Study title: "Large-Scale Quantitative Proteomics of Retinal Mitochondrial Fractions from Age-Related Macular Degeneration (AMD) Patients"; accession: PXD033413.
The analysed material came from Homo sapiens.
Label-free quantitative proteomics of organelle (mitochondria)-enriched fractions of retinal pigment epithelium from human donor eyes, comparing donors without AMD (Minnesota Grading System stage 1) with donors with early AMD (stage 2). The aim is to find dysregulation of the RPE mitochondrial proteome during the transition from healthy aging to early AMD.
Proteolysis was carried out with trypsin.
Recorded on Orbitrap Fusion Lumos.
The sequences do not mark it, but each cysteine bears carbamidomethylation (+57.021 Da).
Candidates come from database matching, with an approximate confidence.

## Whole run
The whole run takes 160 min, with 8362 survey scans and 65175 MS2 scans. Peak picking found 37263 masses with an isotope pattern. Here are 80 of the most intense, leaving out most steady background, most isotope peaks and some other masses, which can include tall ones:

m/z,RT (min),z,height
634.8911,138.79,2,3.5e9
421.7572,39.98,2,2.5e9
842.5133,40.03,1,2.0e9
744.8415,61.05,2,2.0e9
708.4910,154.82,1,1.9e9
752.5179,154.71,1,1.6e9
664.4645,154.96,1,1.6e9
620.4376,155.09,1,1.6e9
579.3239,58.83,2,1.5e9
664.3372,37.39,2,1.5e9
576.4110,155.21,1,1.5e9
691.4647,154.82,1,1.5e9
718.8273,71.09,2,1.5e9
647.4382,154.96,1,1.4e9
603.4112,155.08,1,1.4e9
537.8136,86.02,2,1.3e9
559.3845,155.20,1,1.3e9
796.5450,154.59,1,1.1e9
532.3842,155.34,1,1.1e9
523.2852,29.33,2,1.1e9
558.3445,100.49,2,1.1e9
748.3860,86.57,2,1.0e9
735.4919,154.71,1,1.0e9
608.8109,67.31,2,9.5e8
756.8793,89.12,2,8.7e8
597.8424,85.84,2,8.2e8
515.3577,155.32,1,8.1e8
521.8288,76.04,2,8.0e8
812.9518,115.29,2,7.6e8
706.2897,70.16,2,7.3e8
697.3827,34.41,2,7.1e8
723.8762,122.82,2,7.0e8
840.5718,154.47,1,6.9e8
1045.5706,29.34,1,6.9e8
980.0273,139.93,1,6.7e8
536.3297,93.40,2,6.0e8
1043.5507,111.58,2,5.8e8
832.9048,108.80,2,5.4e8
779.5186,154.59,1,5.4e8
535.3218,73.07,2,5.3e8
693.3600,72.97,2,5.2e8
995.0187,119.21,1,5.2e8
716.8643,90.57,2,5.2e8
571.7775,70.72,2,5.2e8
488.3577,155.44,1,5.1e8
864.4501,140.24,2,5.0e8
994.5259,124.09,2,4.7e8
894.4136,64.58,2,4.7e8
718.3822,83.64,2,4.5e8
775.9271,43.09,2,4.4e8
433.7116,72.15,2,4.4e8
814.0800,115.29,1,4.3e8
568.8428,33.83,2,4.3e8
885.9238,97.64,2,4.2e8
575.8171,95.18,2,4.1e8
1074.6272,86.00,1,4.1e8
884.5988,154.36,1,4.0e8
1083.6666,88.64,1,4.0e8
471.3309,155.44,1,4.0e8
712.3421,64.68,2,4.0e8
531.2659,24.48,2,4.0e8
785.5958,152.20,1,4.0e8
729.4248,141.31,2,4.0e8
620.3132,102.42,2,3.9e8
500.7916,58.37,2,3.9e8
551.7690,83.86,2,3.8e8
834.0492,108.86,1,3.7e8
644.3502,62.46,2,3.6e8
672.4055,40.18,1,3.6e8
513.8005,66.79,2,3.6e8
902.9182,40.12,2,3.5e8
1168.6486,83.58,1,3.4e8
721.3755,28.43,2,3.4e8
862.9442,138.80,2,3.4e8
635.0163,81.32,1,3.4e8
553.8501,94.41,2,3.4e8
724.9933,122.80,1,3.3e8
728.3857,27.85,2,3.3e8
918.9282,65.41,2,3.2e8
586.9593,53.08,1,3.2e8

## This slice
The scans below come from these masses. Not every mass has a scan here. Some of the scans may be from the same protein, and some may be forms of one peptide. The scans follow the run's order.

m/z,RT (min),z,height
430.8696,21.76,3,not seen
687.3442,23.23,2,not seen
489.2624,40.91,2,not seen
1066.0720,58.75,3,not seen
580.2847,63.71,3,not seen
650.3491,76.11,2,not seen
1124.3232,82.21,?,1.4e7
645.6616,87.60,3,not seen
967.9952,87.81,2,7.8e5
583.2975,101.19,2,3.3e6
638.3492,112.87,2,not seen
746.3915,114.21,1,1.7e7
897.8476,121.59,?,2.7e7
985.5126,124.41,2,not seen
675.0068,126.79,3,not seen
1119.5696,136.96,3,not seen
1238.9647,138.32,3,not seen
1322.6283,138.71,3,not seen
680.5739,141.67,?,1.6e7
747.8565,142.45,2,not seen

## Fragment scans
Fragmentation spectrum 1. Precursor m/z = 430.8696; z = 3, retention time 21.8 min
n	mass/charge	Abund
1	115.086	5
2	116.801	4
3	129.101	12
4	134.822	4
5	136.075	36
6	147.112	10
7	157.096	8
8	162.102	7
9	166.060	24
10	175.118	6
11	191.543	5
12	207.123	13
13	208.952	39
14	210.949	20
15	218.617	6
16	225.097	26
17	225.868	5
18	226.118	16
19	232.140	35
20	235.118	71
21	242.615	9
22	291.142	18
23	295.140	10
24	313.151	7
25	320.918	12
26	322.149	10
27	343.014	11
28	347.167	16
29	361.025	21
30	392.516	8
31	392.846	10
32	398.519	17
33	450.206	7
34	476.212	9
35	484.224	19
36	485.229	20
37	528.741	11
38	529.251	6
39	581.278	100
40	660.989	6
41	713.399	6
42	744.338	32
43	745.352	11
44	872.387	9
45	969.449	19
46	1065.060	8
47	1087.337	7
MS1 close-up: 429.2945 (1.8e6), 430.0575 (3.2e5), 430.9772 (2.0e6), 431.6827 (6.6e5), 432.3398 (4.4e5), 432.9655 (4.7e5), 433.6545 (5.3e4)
What it could be:
* PHSPQYPHDGR	0.99
Peak labels: 136.075: imm(Y) | 175.118: y1+ | 207.123: a2+ | 225.097: internal HS | 226.118: internal PQ | 232.140: y2+ | 235.118: b2+ | 242.615: y4++ | 291.142: y5++ | 295.140: internal SPQ-H2O | 313.151: internal SPQ | 322.149: b3+ | 347.167: y3+ | 398.519: y10+++ | 450.206: internal HSPQ | 476.212: internal SPQY | 484.224: y4+ | 485.229: y8++ | 528.741: y9++ | 529.251: b5-H2O+ | 581.278: y5+ | 744.338: y6+ | 969.449: y8+

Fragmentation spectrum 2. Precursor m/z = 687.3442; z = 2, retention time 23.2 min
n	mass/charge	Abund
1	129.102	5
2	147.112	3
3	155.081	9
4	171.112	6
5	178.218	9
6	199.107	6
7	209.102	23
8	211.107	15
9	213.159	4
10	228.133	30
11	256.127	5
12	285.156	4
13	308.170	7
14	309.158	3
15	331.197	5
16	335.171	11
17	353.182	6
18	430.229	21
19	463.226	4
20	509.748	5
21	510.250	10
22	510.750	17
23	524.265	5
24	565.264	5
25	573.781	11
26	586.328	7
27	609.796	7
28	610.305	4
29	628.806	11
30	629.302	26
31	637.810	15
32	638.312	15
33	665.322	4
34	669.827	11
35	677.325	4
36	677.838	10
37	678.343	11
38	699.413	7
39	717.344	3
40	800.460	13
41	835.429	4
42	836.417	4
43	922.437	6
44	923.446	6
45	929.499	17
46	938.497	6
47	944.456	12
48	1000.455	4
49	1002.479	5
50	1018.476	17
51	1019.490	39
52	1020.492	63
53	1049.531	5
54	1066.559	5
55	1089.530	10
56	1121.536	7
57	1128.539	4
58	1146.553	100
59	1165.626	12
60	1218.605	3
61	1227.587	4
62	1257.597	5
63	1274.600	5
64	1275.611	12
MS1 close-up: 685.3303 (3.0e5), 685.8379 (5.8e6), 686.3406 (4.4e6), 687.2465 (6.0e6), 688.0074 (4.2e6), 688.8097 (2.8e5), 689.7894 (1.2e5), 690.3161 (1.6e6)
What it could be:
* VQGCETLRPGEK	0.99
Peak labels: 129.102: y1-H2O+ | 147.112: y1+ | 155.081: internal PG | 211.107: b2-NH3+ | 228.133: b2+ | 285.156: b3+ | 430.229: y4+ | 565.264: y10-NH3++ | 573.781: y10++ | 586.328: y5+ | 628.806: y11-H2O++ | 629.302: y11-NH3++ | 637.810: y11++ | 638.312: y11++ isotope | 678.343: parent-H2O++ | 699.413: y6+ | 800.460: y7+ | 929.499: y8+ | 944.456: b8+ | 1089.530: y9+ | 1128.539: y10-H2O+ | 1146.553: y10+ | 1257.597: y11-NH3+
Likely interfering peptide: AHVQEVAQHNLK/2 at m/z 687.37, with 209.102: b2+ | 308.170: b3+ | 938.497: y8+ | 1066.559: y9+ | 1165.626: y10+

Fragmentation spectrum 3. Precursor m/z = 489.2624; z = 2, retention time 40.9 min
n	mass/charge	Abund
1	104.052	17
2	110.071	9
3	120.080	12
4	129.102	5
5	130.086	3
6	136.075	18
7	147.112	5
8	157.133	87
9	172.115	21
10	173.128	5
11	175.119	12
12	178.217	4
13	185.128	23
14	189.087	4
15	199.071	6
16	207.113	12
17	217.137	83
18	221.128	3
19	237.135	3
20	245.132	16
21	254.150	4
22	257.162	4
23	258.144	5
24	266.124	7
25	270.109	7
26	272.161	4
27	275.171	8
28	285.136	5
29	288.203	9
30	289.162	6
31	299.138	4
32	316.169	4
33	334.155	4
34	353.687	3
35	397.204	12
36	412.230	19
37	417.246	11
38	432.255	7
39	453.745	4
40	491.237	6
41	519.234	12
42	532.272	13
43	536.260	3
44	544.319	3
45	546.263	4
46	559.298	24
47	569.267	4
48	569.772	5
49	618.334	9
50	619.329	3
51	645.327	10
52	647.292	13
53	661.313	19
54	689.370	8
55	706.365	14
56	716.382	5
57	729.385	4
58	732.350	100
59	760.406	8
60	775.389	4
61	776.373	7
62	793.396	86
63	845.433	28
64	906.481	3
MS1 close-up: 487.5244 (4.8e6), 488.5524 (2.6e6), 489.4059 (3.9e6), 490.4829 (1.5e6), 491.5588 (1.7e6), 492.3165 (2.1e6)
What it could be:
* ALSFFHQK	0.99
Peak labels: 110.071: imm(H) | 120.080: imm(F) | 129.102: y1-H2O+ | 130.086: y1-NH3+ | 147.112: y1+ | 157.133: a2+ | 185.128: b2+ | 254.150: b3-H2O+ | 257.162: y2-H2O+ | 258.144: y2-NH3+ | 272.161: b3+ | 275.171: y2+ | 353.687: y5++ | 397.204: y6++ | 412.230: y3+ | 453.745: y7++ | 519.234: internal SFFH | 559.298: y4+ | 706.365: y5+ | 775.389: y6-H2O+ | 776.373: y6-NH3+ | 793.396: y6+ | 906.481: y7+

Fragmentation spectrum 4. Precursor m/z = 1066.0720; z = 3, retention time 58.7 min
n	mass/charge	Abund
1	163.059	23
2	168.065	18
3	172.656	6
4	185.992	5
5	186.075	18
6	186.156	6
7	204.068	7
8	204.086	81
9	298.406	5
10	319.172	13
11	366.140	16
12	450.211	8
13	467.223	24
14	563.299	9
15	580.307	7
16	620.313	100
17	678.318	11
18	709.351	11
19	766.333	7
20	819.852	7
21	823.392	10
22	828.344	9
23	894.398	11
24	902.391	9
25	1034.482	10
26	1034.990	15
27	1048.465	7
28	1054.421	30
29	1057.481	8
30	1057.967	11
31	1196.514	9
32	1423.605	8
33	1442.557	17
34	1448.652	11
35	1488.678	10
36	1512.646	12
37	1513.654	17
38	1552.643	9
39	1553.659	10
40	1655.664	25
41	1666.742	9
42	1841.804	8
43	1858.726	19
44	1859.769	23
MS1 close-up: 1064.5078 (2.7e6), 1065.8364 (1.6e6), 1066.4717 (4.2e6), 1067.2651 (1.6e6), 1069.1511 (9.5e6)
What it could be:
* N(+1540.53)VCDICTDDLMGSR	0.90
Peak labels: 168.065: HexNAc-2H2O oxonium | 186.075: HexNAc-H2O oxonium | 204.086: HexNAc oxonium | 319.172: y3+ | 366.140: HexHexNAc oxonium | 450.211: y4+ | 563.299: y5+ | 678.318: y6+ | 828.344: Y0++ | 894.398: y8+ | 1054.421: y9+ | 1442.557: y12+ | 1655.664: Y0+ | 1858.726: Y1+

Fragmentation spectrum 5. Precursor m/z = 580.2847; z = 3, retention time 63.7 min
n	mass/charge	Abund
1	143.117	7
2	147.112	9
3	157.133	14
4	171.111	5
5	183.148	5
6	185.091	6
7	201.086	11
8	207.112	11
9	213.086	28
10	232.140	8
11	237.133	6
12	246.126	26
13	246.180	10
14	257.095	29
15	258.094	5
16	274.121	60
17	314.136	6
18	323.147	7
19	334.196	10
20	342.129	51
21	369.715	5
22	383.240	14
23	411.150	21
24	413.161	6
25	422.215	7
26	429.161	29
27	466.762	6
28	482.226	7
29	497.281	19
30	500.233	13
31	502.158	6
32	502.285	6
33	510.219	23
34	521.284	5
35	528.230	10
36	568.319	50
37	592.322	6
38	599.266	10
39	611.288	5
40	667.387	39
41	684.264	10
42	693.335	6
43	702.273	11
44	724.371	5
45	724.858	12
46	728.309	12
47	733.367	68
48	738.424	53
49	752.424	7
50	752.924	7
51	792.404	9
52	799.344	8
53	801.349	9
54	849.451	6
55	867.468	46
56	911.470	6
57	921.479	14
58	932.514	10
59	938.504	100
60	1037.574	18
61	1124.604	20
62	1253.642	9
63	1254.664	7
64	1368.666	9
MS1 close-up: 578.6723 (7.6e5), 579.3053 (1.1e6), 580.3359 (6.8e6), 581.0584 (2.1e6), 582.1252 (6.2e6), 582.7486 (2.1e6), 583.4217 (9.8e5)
What it could be:
* ICPDESVAEAVANHVK	0.99
Peak labels: 143.117: internal VA-CO | 147.112: y1+ | 171.111: internal VA | 185.091: internal PD-CO | 201.086: internal AE | 213.086: internal PD | 237.133: internal HV | 246.126: a2+ | 246.180: y2+ | 274.121: b2+ | 323.147: internal ANH | 334.196: y6++ | 342.129: internal PDE | 369.715: y7++ | 383.240: y3+ | 422.215: internal VANH | 429.161: internal PDES | 497.281: y4+ | 502.158: internal CPDE | 528.230: internal PDESV | 568.319: y5+ | 599.266: internal PDESVA | 667.387: y6+ | 684.264: b6-H2O+ | 702.273: b6+ | 724.858: y14-NH3++ | 733.367: y14++ | 738.424: y7+ | 801.349: b7+ | 849.451: y8-H2O+ | 867.468: y8+ | 921.479: y9-NH3+ | 938.504: y9+ | 1037.574: y10+ | 1124.604: y11+ | 1253.642: y12+ | 1368.666: y13+

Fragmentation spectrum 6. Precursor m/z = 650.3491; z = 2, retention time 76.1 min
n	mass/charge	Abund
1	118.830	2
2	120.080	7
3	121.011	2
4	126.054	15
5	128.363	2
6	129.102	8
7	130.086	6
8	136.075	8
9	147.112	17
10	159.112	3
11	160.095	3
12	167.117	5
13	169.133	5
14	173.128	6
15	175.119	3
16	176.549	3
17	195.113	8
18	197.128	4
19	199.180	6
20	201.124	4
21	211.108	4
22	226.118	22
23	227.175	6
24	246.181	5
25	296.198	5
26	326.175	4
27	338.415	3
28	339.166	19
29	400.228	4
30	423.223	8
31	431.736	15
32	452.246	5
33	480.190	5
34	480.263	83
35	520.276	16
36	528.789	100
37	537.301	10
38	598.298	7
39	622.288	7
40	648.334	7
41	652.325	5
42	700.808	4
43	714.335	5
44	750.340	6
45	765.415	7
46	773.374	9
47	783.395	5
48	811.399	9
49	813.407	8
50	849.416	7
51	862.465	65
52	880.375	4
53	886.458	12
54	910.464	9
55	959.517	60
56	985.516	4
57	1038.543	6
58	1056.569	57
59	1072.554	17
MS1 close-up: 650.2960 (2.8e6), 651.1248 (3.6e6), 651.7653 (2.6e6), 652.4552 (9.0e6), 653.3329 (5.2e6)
What it could be:
* GSVPPPLDQYVK	0.99
Peak labels: 129.102: y1-H2O+ | 130.086: y1-NH3+ | 136.075: imm(Y) | 147.112: y1+ | 167.117: internal PP-CO | 169.133: internal VP-CO | 195.113: internal PP | 197.128: internal VP | 226.118: b3-H2O+ | 246.181: y2+ | 423.223: y7-NH3++ | 431.736: y7++ | 480.263: y8++ | 520.276: y4-NH3+ | 528.789: y9++ | 537.301: y4+ | 648.334: internal PPPLDQ | 652.325: y5+ | 765.415: y6+ | 862.465: y7+ | 959.517: y8+ | 1056.569: y9+

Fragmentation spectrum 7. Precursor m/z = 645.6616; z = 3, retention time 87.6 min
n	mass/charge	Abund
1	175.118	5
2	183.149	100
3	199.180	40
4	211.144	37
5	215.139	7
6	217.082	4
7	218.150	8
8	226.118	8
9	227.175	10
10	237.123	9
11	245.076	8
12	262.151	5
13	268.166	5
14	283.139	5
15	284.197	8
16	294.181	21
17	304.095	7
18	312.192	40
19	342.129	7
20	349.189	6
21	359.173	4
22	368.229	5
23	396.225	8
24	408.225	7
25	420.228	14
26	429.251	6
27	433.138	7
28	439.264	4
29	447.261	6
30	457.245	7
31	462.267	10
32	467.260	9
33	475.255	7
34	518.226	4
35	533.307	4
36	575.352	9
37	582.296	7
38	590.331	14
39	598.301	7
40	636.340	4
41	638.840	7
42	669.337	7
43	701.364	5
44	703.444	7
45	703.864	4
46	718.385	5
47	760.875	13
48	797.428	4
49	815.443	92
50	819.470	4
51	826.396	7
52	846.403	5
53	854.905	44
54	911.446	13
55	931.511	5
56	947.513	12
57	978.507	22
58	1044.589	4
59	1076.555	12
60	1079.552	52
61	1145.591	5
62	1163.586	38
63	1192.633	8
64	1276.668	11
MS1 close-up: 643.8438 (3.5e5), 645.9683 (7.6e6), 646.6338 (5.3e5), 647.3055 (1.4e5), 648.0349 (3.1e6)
What it could be:
* ILGMDELSEEDKLTVSR	0.99
Peak labels: 175.118: y1+ | 199.180: a2+ | 227.175: b2+ | 262.151: y2+ | 284.197: b3+ | 304.095: internal GMD | 433.138: internal GMDE | 462.267: y4+ | 575.352: y5+ | 582.296: y10++ | 638.840: y11++ | 703.444: y6+ | 760.875: y13++ | 826.396: y14++ | 854.905: y15++ | 911.446: y16++ | 947.513: y8+ | 1076.555: y9+ | 1163.586: y10+ | 1276.668: y11+

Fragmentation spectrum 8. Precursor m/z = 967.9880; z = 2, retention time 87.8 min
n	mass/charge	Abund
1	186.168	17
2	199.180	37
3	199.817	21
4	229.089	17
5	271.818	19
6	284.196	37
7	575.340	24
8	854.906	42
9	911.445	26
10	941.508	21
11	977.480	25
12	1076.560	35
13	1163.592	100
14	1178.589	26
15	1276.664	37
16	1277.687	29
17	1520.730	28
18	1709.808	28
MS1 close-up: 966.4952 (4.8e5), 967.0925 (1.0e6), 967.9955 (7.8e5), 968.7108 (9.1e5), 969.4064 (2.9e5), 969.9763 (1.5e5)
Same neutral mass as scan 7, in a different charge state and at about the same time. The peaks in common include scan 7's b3+, y5+, y9+, y10+, y11+, y15++ and y16++.
What it could be:
* ILGMDELSEEDKLTVSR	0.99
Peak labels: 199.180: a2+ | 284.196: b3+ | 575.340: y5+ | 854.906: y15++ | 911.445: y16++ | 1076.560: y9+ | 1163.592: y10+ | 1276.664: y11+ | 1520.730: y13+

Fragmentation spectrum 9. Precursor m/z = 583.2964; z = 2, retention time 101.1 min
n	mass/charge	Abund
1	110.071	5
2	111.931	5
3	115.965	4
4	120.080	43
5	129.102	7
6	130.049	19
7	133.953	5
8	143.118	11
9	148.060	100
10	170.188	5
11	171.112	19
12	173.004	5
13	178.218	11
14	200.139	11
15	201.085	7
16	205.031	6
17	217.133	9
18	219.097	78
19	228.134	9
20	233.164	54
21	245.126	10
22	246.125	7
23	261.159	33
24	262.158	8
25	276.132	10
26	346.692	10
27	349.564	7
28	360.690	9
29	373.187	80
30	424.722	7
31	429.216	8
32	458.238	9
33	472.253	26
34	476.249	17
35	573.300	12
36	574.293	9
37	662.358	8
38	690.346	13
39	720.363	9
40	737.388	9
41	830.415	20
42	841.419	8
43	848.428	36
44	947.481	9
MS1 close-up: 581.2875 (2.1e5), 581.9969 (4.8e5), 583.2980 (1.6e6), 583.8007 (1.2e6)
What it could be:
* FLSQPFQVAE	0.99
Peak labels: 120.080: imm(F) | 130.049: y1-H2O+ | 143.118: internal VA-CO | 148.060: y1+ | 171.112: internal VA | 200.139: internal QV-CO | 201.085: y2-H2O+ | 217.133: internal PF-CO | 219.097: y2+ | 228.134: internal QV | 233.164: a2+ | 245.126: internal PF | 261.159: b2+ | 276.132: internal FQ | 373.187: internal QPF | 458.238: b4-H2O+ | 472.253: internal PFQV | 476.249: b4+ | 573.300: b5+ | 574.293: parent-H2O++ | 690.346: y6+ | 720.363: b6+ | 830.415: b7-H2O+ | 848.428: b7+

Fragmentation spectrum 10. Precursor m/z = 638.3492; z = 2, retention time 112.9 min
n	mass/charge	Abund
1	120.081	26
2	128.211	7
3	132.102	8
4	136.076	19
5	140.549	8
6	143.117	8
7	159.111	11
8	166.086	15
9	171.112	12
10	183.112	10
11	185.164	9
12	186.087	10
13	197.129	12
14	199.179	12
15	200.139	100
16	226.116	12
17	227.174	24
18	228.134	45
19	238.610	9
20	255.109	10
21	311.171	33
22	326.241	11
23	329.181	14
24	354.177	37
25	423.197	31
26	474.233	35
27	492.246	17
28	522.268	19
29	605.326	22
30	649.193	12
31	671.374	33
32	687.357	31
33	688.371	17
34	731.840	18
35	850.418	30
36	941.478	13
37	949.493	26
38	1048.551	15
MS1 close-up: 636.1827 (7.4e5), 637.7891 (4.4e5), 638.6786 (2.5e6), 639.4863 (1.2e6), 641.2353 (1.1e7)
What it could be:
* NITYLPAGQSVL	0.80
* other	0.20
Peak labels: 132.102: y1+ | 136.076: imm(Y) | 186.087: internal GQ | 200.139: a2+ | 226.116: internal PAG | 228.134: b2+ | 311.171: b3-H2O+ | 329.181: b3+ | 354.177: internal PAGQ | 474.233: b4-H2O+ | 492.246: b4+ | 605.326: b5+ | 671.374: y7+ | 941.478: b9-NH3+ | 1048.551: y10+

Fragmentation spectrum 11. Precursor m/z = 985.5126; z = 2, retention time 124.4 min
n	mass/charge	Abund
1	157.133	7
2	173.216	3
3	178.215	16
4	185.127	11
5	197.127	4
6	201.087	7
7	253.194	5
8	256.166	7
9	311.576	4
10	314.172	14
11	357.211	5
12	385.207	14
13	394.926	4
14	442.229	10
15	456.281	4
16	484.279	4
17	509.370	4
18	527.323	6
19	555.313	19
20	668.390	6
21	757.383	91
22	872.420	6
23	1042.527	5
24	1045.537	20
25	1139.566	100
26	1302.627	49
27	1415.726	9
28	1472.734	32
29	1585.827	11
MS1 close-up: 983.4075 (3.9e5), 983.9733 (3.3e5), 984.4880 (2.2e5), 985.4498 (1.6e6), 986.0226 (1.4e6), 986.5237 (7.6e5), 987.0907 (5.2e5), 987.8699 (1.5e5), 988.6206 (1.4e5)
What it could be:
* AIAELGIYPAVDPLD(-18.01)STSR	0.35
* AIAELGIYPAVDPLDST(-18.01)SR	0.15
* AIAELGIYPAVDPLDSTS(-18.01)R	0.15
* AIAELGIYPAVDPLDS(-18.01)TSR	0.15
* other	0.20
Peak labels for the first candidate: 157.133: a2+ | 185.127: b2+ | 201.087: internal AE | 256.166: b3+ | 314.172: internal IAE | 357.211: a4+ | 385.207: b4+ | 555.313: b6+ | 668.390: b7+ | 757.383: y7+ | 872.420: y8+ | 1042.527: y10+ | 1139.566: y11+ | 1302.627: y12+ | 1415.726: y13+ | 1472.734: y14+ | 1585.827: y15+

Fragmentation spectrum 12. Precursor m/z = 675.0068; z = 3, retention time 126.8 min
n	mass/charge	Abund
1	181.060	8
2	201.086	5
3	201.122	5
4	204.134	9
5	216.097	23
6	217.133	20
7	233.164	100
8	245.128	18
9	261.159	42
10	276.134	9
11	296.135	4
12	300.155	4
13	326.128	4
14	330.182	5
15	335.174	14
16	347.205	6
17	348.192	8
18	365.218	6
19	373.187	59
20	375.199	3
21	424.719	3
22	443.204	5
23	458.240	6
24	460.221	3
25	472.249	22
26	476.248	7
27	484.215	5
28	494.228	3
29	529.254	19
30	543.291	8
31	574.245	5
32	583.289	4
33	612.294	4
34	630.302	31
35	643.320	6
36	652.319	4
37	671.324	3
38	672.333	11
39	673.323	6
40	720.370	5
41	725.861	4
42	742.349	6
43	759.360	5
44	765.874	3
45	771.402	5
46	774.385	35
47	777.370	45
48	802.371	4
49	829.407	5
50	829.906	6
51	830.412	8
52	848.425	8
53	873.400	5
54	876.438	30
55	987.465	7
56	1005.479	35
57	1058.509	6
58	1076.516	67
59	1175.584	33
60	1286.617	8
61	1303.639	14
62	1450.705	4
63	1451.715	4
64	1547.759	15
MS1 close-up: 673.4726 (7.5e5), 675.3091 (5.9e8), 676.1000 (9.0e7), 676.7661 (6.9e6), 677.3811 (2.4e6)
Against scan 9, the neutral mass is about 857.42 Da heavier. Shared peaks include scan 9's b2+, b4+, b6+ and b7+. Shifted by that mass: scan 9's y1+ to 1005.479 (y9+ here), y2+ to 1076.516 (y10+ here), y6+ to 1547.759 (y14+ here).
What it could be:
* FLSQPFQVAEVFTGHMGK	0.99
Peak labels: 201.086: internal AE | 201.122: internal LS | 204.134: y2+ | 216.097: internal SQ | 217.133: internal PF-CO | 233.164: a2+ | 245.128: internal PF | 261.159: b2+ | 276.134: internal FQ | 296.135: internal TGH | 300.155: internal VAE | 326.128: internal GHM | 330.182: b3-H2O+ | 335.174: y3+ | 348.192: b3+ | 373.187: internal QPF | 375.199: internal FQV | 443.204: internal FTGH | 458.240: b4-H2O+ | 460.221: internal SQPF | 476.248: b4+ | 529.254: y5+ | 543.291: internal PFQVA | 612.294: y6-H2O+ | 630.302: y6+ | 643.320: y12-H2O++ | 652.319: y12++ | 672.333: internal PFQVAE | 720.370: b6+ | 725.861: y13++ | 759.360: y7-H2O+ | 765.874: y14-NH3++ | 774.385: y14++ | 777.370: y7+ | 829.407: y15-H2O++ | 829.906: y15-NH3++ | 830.412: b7-H2O+ | 848.425: b7+ | 876.438: y8+ | 987.465: y9-H2O+ | 1005.479: y9+ | 1058.509: y10-H2O+ | 1076.516: y10+ | 1175.584: y11+ | 1286.617: y12-NH3+ | 1303.639: y12+ | 1450.705: y13+ | 1451.715: y13+ isotope | 1547.759: y14+

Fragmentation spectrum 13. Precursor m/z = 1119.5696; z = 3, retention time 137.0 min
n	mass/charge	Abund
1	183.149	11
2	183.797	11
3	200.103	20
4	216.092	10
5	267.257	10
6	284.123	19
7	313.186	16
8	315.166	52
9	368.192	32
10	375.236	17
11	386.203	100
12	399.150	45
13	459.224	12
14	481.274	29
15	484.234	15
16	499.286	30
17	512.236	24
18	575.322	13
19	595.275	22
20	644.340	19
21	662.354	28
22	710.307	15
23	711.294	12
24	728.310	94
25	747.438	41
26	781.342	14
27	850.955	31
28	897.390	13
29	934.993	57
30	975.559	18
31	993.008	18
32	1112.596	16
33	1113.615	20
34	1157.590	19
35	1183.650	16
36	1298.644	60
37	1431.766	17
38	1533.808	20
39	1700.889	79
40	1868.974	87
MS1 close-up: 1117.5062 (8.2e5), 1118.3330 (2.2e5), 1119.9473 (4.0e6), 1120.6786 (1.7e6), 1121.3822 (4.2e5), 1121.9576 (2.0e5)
What it could be:
* SVQAIYVPADDLTDPAPATTFAHLDATTVLSR	0.90
Peak labels: 200.103: internal QA | 284.123: internal PAD | 313.186: internal QAI | 315.166: b3+ | 368.192: b4-H2O+ | 375.236: y3+ | 386.203: b4+ | 399.150: internal PADD | 481.274: b5-H2O+ | 499.286: b5+ | 512.236: internal PADDL | 644.340: b6-H2O+ | 662.354: b6+ | 747.438: y7+ | 850.955: y16++ | 934.993: y18++ | 975.559: y9+ | 1112.596: y10+ | 1183.650: y11+ | 1298.644: y25++ | 1431.766: y13+ | 1700.889: y16+ | 1868.974: y18+

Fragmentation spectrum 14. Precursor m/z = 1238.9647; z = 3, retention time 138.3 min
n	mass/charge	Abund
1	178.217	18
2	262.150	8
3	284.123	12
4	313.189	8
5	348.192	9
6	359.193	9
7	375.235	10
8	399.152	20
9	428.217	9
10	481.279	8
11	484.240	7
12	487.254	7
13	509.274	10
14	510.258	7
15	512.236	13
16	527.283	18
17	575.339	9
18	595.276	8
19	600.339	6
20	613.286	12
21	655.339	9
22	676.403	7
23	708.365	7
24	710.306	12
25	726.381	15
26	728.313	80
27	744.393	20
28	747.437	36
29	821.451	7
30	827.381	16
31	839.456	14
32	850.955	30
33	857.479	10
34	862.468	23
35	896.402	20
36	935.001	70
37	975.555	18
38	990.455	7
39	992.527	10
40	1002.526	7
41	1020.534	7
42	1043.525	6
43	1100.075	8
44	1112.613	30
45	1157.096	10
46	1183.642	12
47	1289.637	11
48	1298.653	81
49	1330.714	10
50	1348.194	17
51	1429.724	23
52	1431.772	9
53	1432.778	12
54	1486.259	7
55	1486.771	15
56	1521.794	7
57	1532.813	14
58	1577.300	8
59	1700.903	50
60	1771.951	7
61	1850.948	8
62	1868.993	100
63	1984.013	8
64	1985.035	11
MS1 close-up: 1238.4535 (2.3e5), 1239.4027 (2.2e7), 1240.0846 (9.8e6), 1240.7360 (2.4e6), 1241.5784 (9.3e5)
Against scan 13, the neutral mass is about 358.19 Da heavier. Recurring here: scan 13's y10+, y11+, y13+, y16+, y16++, y18+, y18++ and y25++. Shifted by that mass: that scan's b4+ to 744.393 (b8+ here), b5+ to 857.479 (b9+ here), b6+ to 1020.534 (b10+ here).
What it could be:
* GSITSVQAIYVPADDLTDPAPATTFAHLDATTVLSR	0.99
Peak labels: 262.150: y2+ | 284.123: internal PAD | 313.189: internal QAI | 348.192: internal AIY | 359.193: b4+ | 375.235: y3+ | 399.152: internal PADD | 428.217: b5-H2O+ | 512.236: internal PADDL | 527.283: b6-H2O+ | 613.286: internal PADDLT | 655.339: b7-H2O+ | 676.403: y6+ | 726.381: b8-H2O+ | 744.393: b8+ | 747.437: y7+ | 839.456: b9-H2O+ | 850.955: y16++ | 857.479: b9+ | 862.468: y8+ | 935.001: y18++ | 975.555: y9+ | 992.527: y19++ | 1002.526: b10-H2O+ | 1020.534: b10+ | 1112.613: y10+ | 1157.096: y22++ | 1183.642: y11+ | 1289.637: y25-H2O++ | 1298.653: y25++ | 1330.714: y12+ | 1348.194: y26++ | 1429.724: y27++ | 1431.772: y13+ | 1432.778: y13+ isotope | 1486.259: y28++ | 1486.771: y28++ isotope | 1521.794: y29++ | 1532.813: y14+ | 1577.300: y30-NH3++ | 1700.903: y16+ | 1771.951: y17+ | 1868.993: y18+ | 1984.013: y19+

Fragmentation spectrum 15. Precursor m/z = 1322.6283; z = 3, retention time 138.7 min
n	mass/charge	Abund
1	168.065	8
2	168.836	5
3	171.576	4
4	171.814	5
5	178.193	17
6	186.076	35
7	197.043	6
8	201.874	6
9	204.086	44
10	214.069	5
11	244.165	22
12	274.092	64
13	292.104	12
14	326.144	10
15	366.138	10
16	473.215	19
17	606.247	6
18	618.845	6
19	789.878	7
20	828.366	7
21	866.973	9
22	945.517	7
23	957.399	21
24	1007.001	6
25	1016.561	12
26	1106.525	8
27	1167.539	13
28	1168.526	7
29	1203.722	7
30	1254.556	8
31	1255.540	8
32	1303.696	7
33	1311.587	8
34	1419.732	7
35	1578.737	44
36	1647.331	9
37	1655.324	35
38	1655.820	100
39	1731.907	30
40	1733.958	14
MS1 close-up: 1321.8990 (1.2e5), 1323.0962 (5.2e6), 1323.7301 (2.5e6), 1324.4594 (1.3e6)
What it could be: no reliable match

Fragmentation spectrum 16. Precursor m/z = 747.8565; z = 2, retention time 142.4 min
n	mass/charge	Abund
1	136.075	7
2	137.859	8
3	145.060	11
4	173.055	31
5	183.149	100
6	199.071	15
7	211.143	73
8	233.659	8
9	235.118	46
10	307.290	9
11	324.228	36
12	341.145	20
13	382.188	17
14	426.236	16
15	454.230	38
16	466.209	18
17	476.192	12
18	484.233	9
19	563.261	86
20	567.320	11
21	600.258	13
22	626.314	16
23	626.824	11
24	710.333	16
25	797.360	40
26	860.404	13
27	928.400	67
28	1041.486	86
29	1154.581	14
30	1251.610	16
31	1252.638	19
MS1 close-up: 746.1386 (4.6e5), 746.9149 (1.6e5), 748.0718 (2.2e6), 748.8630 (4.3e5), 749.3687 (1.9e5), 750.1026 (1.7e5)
What it could be:
* EPNLCLVM(+15.99)EFAR	0.35
* EPNLLCVM(+15.99)EFAR	0.20
* other	0.45
Peak labels for the first candidate: 341.145: b3+ | 426.236: a4+ | 454.230: b4+ | 1041.486: y8+ | 1154.581: y9+ | 1251.610: y10-NH3+

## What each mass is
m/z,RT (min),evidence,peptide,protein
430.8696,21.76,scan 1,PHSPQYPHDGR,TYRP1
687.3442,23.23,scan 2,VQGCETLRPGEK,SEMA4A
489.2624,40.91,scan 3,ALSFFHQK,SEMA4A
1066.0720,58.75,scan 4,N(+1540.53)VCDICTDDLMGSR,TYRP1
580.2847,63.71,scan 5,ICPDESVAEAVANHVK,IMPG2
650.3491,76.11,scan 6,GSVPPPLDQYVK,CLPTM1
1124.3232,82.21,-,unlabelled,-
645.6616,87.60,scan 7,ILGMDELSEEDKLTVSR,ATP5F1B
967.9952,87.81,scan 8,ILGMDELSEEDKLTVSR,ATP5F1B
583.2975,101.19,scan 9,FLSQPFQVAE,ATP5F1B
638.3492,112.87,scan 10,NITYLPAGQSVL (uncertain),"PHB1, if the peptide is right"
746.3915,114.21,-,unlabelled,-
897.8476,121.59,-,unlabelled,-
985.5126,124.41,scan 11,AIAELGIYPAVDPLD(-18.01)STSR (site uncertain),ATP5F1B
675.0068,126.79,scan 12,FLSQPFQVAEVFTGHMGK,ATP5F1B
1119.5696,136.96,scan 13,SVQAIYVPADDLTDPAPATTFAHLDATTVLSR,ATP5F1B
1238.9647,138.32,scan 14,GSITSVQAIYVPADDLTDPAPATTFAHLDATTVLSR,ATP5F1B
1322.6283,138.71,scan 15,unlabelled,-
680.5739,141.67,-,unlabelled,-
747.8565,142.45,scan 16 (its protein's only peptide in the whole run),EPNLCLVM(+15.99)EFAR (only a guess),"MAP3K9, if the peptide is right (rests on one peptide)"

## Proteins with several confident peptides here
- Scans 1 and 4: 2 peptides of 5,6-dihydroxyindole-2-carboxylic acid oxidase (TYRP1, P17643). These scans cover residues 74-84 and 256-269 of its 537 residues.
- Scans 2 and 3: 2 peptides of Semaphorin-4A (SEMA4A, Q9H3S1). These scans cover residues 52-59 and 716-727 of its 761 residues.
- Scans 7, 8, 9, 11, 12, 13 and 14: 6 peptides of ATP synthase F(1) complex subunit beta, mitochondrial (ATP5F1B, P06576). These scans cover residues 352-406, 440-456 and 463-480 of its 529 residues.